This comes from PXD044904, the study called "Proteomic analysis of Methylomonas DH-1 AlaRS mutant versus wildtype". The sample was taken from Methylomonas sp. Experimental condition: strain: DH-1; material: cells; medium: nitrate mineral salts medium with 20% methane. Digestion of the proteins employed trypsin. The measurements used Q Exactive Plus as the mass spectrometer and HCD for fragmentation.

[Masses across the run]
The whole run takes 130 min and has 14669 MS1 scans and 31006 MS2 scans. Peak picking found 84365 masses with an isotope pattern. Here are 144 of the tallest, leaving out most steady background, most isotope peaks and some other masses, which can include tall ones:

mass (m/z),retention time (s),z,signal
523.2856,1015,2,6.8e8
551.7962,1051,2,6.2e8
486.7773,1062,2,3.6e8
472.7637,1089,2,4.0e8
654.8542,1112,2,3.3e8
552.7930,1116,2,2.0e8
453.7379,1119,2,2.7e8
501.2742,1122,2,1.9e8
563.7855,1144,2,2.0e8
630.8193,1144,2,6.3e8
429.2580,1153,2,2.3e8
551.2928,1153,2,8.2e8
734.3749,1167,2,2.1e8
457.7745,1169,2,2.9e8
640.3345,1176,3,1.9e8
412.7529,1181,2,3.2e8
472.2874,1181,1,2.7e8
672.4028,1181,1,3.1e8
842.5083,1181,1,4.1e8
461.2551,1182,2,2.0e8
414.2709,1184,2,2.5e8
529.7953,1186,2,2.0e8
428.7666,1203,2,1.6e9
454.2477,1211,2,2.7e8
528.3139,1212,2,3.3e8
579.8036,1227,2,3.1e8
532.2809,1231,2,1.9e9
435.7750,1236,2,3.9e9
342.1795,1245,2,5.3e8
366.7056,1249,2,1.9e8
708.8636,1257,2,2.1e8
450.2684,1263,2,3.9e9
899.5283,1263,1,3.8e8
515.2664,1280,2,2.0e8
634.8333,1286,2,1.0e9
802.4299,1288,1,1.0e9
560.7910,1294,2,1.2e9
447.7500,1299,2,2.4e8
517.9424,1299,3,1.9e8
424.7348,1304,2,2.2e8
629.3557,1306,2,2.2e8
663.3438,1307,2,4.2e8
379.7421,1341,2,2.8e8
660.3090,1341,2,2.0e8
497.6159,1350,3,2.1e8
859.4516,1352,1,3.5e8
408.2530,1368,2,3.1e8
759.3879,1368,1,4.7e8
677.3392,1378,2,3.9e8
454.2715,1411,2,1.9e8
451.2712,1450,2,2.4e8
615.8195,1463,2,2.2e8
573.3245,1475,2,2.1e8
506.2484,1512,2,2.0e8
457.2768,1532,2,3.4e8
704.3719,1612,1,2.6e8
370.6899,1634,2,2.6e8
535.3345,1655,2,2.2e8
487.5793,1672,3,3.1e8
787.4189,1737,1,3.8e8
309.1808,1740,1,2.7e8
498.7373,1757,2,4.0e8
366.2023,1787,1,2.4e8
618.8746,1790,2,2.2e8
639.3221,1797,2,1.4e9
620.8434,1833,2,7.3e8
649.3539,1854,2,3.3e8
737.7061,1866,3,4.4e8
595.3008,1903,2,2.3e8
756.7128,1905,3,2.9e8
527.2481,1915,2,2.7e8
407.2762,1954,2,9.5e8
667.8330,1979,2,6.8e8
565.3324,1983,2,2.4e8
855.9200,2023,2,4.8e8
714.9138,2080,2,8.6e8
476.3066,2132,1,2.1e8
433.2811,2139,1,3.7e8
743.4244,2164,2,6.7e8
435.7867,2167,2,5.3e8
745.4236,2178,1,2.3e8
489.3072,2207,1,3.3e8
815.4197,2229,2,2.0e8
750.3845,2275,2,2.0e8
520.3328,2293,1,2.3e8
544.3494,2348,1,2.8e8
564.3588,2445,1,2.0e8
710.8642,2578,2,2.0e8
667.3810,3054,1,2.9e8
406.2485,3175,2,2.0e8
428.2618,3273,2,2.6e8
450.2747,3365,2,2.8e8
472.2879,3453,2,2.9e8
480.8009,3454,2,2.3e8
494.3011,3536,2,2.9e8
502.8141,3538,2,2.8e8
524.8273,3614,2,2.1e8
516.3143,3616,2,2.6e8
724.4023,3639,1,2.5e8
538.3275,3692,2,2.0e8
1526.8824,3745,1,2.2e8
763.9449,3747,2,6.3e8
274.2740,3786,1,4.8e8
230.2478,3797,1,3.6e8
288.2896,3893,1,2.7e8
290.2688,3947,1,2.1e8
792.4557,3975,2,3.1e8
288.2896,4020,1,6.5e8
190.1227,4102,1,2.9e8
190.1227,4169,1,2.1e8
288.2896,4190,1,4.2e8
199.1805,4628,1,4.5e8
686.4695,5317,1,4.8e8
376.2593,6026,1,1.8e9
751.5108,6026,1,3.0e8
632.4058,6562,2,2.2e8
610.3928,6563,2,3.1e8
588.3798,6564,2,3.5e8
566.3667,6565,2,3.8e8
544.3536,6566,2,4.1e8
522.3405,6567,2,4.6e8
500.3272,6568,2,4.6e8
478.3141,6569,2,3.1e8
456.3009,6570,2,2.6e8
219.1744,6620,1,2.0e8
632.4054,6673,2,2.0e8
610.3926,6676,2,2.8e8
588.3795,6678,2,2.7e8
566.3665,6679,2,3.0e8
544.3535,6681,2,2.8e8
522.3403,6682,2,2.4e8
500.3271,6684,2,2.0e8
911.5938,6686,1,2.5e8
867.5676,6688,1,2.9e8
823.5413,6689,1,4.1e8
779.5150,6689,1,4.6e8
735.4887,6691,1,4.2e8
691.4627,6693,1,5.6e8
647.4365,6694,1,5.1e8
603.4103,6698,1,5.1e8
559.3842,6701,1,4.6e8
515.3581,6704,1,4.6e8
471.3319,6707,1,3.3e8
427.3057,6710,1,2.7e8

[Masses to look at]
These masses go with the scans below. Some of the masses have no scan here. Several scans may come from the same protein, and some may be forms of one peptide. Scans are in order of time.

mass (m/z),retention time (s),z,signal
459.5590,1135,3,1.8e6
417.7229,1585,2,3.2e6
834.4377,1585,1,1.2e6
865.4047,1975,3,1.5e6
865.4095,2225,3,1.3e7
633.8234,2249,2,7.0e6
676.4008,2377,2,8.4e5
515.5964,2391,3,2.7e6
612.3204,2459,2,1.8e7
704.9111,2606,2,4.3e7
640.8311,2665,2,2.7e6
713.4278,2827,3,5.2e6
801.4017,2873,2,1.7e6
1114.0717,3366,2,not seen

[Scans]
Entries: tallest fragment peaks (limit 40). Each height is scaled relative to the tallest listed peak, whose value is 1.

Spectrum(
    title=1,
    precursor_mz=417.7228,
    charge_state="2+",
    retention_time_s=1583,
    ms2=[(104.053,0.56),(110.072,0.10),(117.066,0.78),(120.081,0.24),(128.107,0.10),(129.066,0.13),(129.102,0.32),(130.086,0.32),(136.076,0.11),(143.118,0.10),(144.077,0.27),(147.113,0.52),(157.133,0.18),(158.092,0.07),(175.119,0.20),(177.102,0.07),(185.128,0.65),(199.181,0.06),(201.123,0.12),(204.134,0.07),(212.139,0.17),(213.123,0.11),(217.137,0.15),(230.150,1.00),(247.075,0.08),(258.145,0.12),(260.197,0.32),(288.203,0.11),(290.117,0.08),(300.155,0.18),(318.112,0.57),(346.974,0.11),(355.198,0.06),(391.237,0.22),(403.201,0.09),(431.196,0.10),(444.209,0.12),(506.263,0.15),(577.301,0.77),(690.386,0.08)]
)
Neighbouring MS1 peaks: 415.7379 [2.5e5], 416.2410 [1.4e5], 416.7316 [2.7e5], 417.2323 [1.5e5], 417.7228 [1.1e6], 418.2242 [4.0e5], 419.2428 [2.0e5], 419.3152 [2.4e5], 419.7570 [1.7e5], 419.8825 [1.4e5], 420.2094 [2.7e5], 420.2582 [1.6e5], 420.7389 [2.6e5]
Candidates:
- [Carbamidomethyl]-SLADMIK - 0.85
- something else - 0.15
From: DNA-directed RNA polymerase subunit beta' (rpoC, A0AA91DHX9, Methylomonas koyamae)
Matched peaks:
104.053  M immonium
117.066  a1
129.102  y1-H2O
130.086  y1-NH3
147.113  y1
157.133  internal-LA-CO
185.128  internal-LA
230.150  a2
247.075  internal-DM
258.145  b2
260.197  y2
300.155  internal-LAD
318.112  internal-ADM
391.237  y3
431.196  internal-LADM
444.209  b4
506.263  y4
577.301  y5
690.386  y6

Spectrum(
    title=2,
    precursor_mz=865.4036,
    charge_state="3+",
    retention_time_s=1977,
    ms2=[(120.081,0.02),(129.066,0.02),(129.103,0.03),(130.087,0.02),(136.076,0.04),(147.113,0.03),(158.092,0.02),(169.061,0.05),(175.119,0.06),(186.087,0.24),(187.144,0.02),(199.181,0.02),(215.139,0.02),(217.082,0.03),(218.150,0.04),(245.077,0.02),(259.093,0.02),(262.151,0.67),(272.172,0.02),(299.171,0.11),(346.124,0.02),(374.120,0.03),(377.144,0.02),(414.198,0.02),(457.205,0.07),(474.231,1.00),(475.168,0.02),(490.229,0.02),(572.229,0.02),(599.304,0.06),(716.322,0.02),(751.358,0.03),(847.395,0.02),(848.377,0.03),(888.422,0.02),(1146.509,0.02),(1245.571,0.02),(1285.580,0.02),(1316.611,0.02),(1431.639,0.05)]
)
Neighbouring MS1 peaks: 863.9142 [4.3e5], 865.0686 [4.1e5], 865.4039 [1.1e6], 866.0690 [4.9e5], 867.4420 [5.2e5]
Candidates:
- GQLLTDEEYLN[Deamidated]AVEEHGDDFVAK at M+1 - 0.90
From: DNA-directed RNA polymerase subunit beta' (rpoC, A0AA91DHX9, Methylomonas koyamae)
Matched peaks:
120.081  F immonium
129.103  y1-H2O
130.087  y1-NH3
136.076  Y immonium
147.113  y1
158.092  a2
169.061  b2-NH3
186.087  b2
218.150  y2
299.171  b3
346.124  internal-TDE
374.120  internal-DEE
475.168  internal-TDEE
716.322  y13 2+
751.358  y7
888.422  y8
1146.509  y10
1245.571  y11
1316.611  y12
1431.639  y13

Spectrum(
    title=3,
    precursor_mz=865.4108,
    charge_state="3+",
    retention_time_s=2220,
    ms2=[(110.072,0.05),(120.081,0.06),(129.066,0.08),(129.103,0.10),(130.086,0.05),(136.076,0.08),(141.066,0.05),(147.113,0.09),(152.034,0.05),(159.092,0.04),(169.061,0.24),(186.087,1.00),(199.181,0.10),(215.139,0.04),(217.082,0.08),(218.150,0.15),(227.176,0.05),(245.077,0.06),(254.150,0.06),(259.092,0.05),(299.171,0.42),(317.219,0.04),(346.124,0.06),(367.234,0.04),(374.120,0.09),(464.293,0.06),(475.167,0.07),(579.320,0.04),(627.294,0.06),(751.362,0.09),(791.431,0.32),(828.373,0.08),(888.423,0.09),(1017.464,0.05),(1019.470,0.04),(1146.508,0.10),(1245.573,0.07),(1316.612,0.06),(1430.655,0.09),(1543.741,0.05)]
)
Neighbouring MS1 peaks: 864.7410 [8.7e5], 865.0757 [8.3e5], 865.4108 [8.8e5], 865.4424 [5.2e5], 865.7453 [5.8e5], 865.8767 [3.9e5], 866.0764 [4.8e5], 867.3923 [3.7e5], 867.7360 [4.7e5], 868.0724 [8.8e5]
Candidates:
- GQLLTDEEYLNAVEEHGDDFVAK at M+2 - 0.99
From: DNA-directed RNA polymerase subunit beta' (rpoC, A0AA91DHX9, Methylomonas koyamae)
Matched peaks:
110.072  H immonium
120.081  F immonium
129.103  y1-H2O
130.086  y1-NH3
136.076  Y immonium
147.113  y1
169.061  b2-NH3
186.087  b2
199.181  internal-LL-CO
215.139  internal-LT
217.082  internal-TD
218.150  y2
227.176  internal-LL
245.077  internal-DE
259.092  internal-EE
299.171  b3
317.219  y3
346.124  internal-TDE
374.120  internal-DEE
475.167  internal-TDEE
579.320  y5
751.362  y7
888.423  y8
1017.464  y9
1146.508  y10
1245.573  y11
1316.612  y12
1430.655  y13
1543.741  y14

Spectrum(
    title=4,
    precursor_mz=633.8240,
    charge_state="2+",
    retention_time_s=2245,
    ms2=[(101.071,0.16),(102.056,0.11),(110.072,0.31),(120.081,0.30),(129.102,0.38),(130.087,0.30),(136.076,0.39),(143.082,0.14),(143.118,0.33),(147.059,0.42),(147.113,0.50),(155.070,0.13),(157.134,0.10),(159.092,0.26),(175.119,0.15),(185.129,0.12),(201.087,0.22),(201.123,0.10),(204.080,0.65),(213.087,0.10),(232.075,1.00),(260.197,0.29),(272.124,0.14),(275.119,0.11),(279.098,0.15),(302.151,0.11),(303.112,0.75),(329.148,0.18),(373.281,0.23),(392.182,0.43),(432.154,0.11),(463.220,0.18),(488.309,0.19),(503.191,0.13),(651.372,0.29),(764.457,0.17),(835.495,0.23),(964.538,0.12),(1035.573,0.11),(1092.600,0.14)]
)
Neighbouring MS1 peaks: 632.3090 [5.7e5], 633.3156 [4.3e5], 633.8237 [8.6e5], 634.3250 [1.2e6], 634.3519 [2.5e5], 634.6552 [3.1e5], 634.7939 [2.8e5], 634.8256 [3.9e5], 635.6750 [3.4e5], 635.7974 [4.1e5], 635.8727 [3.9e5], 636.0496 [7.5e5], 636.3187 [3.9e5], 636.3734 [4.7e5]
Candidates:
- [Carbamyl]-MGAEAIYDLLK - 0.90
From: DNA-directed RNA polymerase subunit beta' (rpoC, A0AA91DHX9, Methylomonas koyamae)
Matched peaks:
102.056  E immonium
129.102  y1-H2O
130.087  y1-NH3
136.076  Y immonium
147.059  a1
147.113  y1
157.134  internal-AI-CO
185.129  internal-AI
201.087  internal-AE
204.080  a2
232.075  b2
260.197  y2
272.124  internal-AEA
275.119  a3
279.098  internal-YD
303.112  b3
329.148  internal-GAEA
373.281  y3
392.182  internal-IYD
432.154  b4
463.220  internal-AIYD
488.309  y4
503.191  b5
651.372  y5
764.457  y6
835.495  y7
964.538  y8
1035.573  y9
1092.600  y10

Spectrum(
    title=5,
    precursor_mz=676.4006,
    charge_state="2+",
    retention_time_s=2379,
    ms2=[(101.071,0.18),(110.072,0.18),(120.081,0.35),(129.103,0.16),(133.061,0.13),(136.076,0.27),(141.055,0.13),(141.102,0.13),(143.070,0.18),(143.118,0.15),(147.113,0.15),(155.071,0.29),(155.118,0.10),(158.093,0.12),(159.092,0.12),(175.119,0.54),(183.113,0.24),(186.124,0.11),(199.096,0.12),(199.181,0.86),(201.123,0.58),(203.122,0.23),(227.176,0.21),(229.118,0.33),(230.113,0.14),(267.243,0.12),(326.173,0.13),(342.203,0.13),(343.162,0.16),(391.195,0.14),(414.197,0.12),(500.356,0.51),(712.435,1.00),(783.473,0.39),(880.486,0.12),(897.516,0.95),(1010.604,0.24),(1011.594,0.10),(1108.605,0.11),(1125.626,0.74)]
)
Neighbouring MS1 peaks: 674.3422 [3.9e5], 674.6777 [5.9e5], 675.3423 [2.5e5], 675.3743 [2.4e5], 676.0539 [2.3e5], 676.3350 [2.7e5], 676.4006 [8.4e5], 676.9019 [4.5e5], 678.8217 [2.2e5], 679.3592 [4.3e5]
Candidates:
- LLDLNAPDIIVR - 0.99
From: DNA-directed RNA polymerase subunit beta' (rpoC, A0AA91DHX9, Methylomonas koyamae)
Matched peaks:
158.093  y1-NH3
175.119  y1
199.181  a2
201.123  internal-LD-CO
227.176  b2
229.118  internal-LD
326.173  internal-PDI
342.203  b3
343.162  internal-DLN
414.197  internal-DLNA
500.356  y4
712.435  y6
783.473  y7
880.486  y8-NH3
897.516  y8
1010.604  y9
1108.605  y10-NH3
1125.626  y10

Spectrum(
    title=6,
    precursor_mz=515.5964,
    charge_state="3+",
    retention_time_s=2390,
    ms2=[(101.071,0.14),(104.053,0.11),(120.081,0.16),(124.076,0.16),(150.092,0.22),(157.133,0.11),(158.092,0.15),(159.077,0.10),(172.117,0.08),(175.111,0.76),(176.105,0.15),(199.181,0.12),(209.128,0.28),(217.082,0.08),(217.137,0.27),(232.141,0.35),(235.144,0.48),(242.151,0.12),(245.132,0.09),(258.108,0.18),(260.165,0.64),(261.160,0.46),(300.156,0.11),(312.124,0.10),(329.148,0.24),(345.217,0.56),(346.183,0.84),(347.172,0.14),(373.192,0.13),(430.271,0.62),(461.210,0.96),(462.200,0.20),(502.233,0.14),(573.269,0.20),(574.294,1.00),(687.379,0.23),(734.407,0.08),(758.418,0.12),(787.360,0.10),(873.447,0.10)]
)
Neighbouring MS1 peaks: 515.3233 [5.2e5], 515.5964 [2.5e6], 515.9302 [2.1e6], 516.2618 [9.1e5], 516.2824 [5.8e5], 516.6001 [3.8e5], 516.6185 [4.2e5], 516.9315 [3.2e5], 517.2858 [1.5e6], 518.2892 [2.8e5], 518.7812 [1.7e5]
Candidates:
- MLQEAVDALLDNGR - 0.99
From: DNA-directed RNA polymerase subunit beta' (rpoC, A0AA91DHX9, Methylomonas koyamae)
Matched peaks:
101.071  Q immonium
104.053  M immonium
158.092  y1-NH3
217.137  a2
232.141  y2
242.151  internal-LQ
245.132  b2
258.108  internal-QE
300.156  internal-EAV
329.148  internal-QEA
346.183  y3
373.192  b3
461.210  y4
502.233  b4
573.269  b5
574.294  y5
687.379  y6
758.418  y7
787.360  b7
873.447  y8

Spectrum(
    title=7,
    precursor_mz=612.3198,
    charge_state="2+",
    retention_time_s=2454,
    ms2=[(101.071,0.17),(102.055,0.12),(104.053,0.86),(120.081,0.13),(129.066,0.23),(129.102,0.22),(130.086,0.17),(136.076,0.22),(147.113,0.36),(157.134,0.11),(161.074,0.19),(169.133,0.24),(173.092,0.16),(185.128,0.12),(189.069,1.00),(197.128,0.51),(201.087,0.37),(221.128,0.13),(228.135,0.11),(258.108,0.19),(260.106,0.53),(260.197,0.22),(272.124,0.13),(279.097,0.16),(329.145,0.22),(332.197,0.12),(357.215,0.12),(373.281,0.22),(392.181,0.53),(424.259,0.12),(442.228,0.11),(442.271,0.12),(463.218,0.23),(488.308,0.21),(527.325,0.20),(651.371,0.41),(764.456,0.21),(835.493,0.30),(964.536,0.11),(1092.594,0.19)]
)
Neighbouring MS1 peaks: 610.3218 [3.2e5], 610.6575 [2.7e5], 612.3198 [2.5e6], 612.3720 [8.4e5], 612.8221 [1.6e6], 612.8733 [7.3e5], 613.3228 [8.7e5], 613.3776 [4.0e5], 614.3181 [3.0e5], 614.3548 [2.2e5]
Against scan 4, the neutral mass is about 43.01 Da lighter. Recurring here: that scan's y2, y3, y4, y5, y6, y7, y8 and y10. Shifted by that mass: that scan's b2 to 189.069, b3 to 260.106.
Candidates:
- MGAEAIYDLLK - 0.99
From: DNA-directed RNA polymerase subunit beta' (rpoC, A0AA91DHX9, Methylomonas koyamae)
Matched peaks:
101.071  internal-GA-CO
102.055  E immonium
104.053  M immonium
129.066  internal-GA
129.102  y1-H2O
130.086  y1-NH3
136.076  Y immonium
147.113  y1
157.134  internal-AI-CO
161.074  a2
173.092  internal-AE-CO
185.128  internal-AI
189.069  b2
201.087  internal-AE
258.108  internal-GAE
260.106  b3
260.197  y2
272.124  internal-AEA
279.097  internal-YD
329.145  internal-GAEA
373.281  y3
392.181  internal-IYD
463.218  internal-AIYD
488.308  y4
651.371  y5
764.456  y6
835.493  y7
964.536  y8
1092.594  y10

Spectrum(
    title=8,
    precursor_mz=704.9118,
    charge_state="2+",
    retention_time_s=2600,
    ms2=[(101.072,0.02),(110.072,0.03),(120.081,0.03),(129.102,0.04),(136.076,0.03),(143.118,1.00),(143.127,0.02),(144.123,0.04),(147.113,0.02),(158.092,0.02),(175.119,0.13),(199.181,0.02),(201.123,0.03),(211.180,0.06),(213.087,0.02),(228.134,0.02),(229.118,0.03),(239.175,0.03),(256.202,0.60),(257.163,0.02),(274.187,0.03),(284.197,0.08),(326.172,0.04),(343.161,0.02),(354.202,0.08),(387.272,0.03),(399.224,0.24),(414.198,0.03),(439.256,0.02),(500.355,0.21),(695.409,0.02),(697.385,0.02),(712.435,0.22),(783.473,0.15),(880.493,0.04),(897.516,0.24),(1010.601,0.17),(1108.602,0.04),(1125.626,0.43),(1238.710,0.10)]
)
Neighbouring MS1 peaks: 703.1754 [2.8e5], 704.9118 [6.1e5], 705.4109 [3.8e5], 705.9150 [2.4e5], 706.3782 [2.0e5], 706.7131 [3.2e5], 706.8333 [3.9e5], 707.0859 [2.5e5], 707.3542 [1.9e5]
Relative to scan 5, this peptide measures about 57.02 Da heavier. The peaks in common include that scan's y1, y4, y6, y7, y8, y9 and y10. Moved by the same mass: that scan's b2 to 284.197, b3 to 399.224.
Candidates:
- [Carbamidomethyl]-LLDLNAPDIIVR - 0.85
- something else - 0.15
From: DNA-directed RNA polymerase subunit beta' (rpoC, A0AA91DHX9, Methylomonas koyamae)
Matched peaks:
143.118  a1
144.123  a1 iso1
158.092  y1-NH3
175.119  y1
201.123  internal-LD-CO
213.087  internal-PD
228.134  internal-LN
229.118  internal-LD
256.202  a2
257.163  y2-NH3
274.187  y2
284.197  b2
326.172  internal-PDI
343.161  internal-DLN
387.272  y3
399.224  b3
414.198  internal-DLNA
439.256  internal-PDII
500.355  y4
695.409  y6-NH3
697.385  b6
712.435  y6
783.473  y7
880.493  y8-NH3
897.516  y8
1010.601  y9
1108.602  y10-NH3
1125.626  y10
1238.710  y11

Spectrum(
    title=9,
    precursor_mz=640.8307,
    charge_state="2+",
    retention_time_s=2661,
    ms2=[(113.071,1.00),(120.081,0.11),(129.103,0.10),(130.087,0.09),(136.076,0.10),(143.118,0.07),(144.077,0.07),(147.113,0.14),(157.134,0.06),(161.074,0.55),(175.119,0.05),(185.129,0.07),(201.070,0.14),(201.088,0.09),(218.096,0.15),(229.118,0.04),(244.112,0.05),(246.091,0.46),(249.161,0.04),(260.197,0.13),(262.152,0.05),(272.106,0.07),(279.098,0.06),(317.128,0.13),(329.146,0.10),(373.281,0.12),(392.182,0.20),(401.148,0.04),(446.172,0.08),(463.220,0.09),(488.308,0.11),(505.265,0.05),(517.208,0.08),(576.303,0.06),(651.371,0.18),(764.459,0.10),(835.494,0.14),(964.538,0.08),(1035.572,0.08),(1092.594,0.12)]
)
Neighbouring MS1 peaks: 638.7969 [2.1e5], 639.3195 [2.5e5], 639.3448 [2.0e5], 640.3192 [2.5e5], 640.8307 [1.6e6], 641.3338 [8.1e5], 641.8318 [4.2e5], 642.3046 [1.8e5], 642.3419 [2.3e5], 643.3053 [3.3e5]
Relative to scan 7, this peptide measures about 57.02 Da heavier. The peaks in common include scan 7's y2, y3, y4, y5, y6, y7, y8 and y10. Shifted by that mass: that scan's b2 to 246.091, b3 to 317.128.
Candidates:
- [Carbamidomethyl]-MGAEAIYDLLK - 0.85
- something else - 0.15
From: DNA-directed RNA polymerase subunit beta' (rpoC, A0AA91DHX9, Methylomonas koyamae)
Matched peaks:
129.103  y1-H2O
130.087  y1-NH3
136.076  Y immonium
147.113  y1
157.134  internal-AI-CO
161.074  a1
185.129  internal-AI
201.088  internal-AE
218.096  a2
229.118  internal-DL
246.091  b2
260.197  y2
279.098  internal-YD
317.128  b3
329.146  internal-GAEA
373.281  y3
392.182  internal-IYD
446.172  b4
463.220  internal-AIYD
488.308  y4
505.265  internal-IYDL
517.208  b5
651.371  y5
764.459  y6
835.494  y7
964.538  y8
1035.572  y9
1092.594  y10

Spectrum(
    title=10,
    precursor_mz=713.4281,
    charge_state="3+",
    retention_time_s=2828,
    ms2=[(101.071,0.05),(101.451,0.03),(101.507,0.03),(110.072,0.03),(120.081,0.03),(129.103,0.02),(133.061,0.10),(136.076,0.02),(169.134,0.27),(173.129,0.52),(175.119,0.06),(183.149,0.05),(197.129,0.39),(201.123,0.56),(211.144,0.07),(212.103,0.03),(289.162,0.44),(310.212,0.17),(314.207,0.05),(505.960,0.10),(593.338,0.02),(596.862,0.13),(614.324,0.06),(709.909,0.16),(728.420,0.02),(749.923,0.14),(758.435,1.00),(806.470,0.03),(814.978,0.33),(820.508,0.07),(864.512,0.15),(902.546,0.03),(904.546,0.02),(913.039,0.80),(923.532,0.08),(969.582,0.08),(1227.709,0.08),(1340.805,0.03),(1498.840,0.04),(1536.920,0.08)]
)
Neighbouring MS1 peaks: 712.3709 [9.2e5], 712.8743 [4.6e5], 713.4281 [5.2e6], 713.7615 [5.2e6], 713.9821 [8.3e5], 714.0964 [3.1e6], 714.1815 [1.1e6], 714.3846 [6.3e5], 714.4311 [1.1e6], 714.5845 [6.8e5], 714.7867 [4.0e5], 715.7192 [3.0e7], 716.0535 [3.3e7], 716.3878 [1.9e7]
Candidates:
- TVLPVLPPELRPLVPLDGGR - 0.99
From: DNA-directed RNA polymerase subunit beta' (rpoC, A0AA91DHX9, Methylomonas koyamae)
Matched peaks:
169.134  internal-PV-CO
173.129  a2
175.119  y1
183.149  internal-LP-CO
197.129  internal-PV
201.123  b2
211.144  internal-LP
289.162  y3
310.212  internal-VLP
314.207  b3
593.338  internal-PPELR
596.862  y11 2+
614.324  y6
709.909  y13 2+
749.923  y14-NH3 2+
758.435  y14 2+
806.470  y15-NH3 2+
814.978  y15 2+
864.512  y16 2+
913.039  y17 2+
923.532  y9
969.582  y18 2+
1498.840  y14-NH3

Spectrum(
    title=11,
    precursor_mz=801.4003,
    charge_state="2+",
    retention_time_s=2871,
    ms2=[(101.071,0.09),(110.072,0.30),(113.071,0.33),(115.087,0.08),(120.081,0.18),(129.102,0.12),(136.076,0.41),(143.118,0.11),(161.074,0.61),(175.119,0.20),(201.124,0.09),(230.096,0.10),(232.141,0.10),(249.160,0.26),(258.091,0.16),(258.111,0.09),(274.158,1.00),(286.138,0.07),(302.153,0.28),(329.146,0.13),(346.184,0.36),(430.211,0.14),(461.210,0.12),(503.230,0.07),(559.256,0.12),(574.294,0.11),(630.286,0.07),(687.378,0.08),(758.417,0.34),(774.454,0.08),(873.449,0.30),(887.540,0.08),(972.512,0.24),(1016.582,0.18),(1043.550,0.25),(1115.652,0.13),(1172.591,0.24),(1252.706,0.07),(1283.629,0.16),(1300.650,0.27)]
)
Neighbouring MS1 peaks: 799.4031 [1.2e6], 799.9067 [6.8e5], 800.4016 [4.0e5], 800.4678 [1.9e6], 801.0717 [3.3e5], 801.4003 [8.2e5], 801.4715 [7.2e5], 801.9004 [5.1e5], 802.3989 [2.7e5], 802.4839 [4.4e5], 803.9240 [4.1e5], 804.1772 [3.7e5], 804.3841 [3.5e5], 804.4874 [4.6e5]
Compared with scan 6, the neutral mass is about 57.02 Da heavier. The peaks in common include that scan's y2, y3, y4, y5, y6, y7 and y8. Moved by the same mass: that scan's b2 to 302.153, b3 to 430.211, b4 to 559.256, b5 to 630.286.
Candidates:
- [Carbamidomethyl]-MLQEAVDALLDNGR - 0.70
- something else - 0.30
From: DNA-directed RNA polymerase subunit beta' (rpoC, A0AA91DHX9, Methylomonas koyamae), if the peptide is right
Matched peaks:
101.071  Q immonium
161.074  a1
175.119  y1
232.141  y2
274.158  a2
286.138  internal-AVD
302.153  b2
329.146  internal-QEA
346.184  y3
430.211  b3
461.210  y4
559.256  b4
574.294  y5
630.286  b5
687.378  y6
758.417  y7
873.449  y8
972.512  y9
1043.550  y10
1172.591  y11
1283.629  y12-NH3
1300.650  y12

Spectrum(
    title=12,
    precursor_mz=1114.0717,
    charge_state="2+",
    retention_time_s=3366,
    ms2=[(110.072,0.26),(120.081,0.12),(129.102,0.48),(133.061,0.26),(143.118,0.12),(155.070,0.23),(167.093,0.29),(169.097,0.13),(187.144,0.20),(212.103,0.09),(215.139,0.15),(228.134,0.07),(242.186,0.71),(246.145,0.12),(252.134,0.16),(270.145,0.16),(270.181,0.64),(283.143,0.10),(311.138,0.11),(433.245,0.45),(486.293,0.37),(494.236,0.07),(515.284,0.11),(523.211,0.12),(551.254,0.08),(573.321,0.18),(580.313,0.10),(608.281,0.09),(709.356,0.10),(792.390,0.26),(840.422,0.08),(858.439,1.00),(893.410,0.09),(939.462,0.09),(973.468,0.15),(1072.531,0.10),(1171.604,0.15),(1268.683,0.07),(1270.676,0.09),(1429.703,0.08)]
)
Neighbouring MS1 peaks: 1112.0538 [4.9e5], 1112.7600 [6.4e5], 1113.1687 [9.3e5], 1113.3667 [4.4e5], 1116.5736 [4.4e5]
Candidates:
- [Carbamidomethyl]-VLYFETFVVVDPGMSPLEK - 0.75
- something else - 0.25
From: DNA-directed RNA polymerase subunit beta' (rpoC, A0AA91DHX9, Methylomonas koyamae), if the peptide is right
Matched peaks:
120.081  F immonium
129.102  a1
242.186  a2
270.181  b2
283.143  internal-YF-CO
311.138  internal-YF
433.245  b3
486.293  y4
573.321  y5
580.313  b4
709.356  b5
792.390  b6-H2O
840.422  y8-H2O
858.439  y8
939.462  b7-H2O
973.468  y9
1072.531  y10
1171.604  y11
1270.676  y12

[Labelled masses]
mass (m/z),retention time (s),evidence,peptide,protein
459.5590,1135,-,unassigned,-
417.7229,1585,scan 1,[Carbamidomethyl]-SLADMIK,rpoC
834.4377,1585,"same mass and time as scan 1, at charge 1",[Carbamidomethyl]-SLADMIK,rpoC
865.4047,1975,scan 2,GQLLTDEEYLN[Deamidated]AVEEHGDDFVAK at M+1,rpoC
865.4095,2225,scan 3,GQLLTDEEYLNAVEEHGDDFVAK at M+2,rpoC
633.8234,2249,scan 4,[Carbamyl]-MGAEAIYDLLK,rpoC
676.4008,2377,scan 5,LLDLNAPDIIVR,rpoC
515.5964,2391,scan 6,MLQEAVDALLDNGR,rpoC
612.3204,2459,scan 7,MGAEAIYDLLK,rpoC
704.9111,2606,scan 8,[Carbamidomethyl]-LLDLNAPDIIVR,rpoC
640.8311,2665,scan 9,[Carbamidomethyl]-MGAEAIYDLLK,rpoC
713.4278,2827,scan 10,TVLPVLPPELRPLVPLDGGR,rpoC
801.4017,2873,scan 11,[Carbamidomethyl]-MLQEAVDALLDNGR (uncertain),"rpoC, if the peptide is right"
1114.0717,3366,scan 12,[Carbamidomethyl]-VLYFETFVVVDPGMSPLEK (uncertain),"rpoC, if the peptide is right"

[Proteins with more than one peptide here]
- Scans 1, 2, 3, 4, 5, 6, 7, 8, 9 and 10: 6 peptides of DNA-directed RNA polymerase subunit beta' (rpoC, A0AA91DHX9, Methylomonas koyamae). These scans cover residues 153-186, 236-255, 278-289, 294-307 and 322-328 of its 1399 residues. Scans 11 and 12 may belong here too.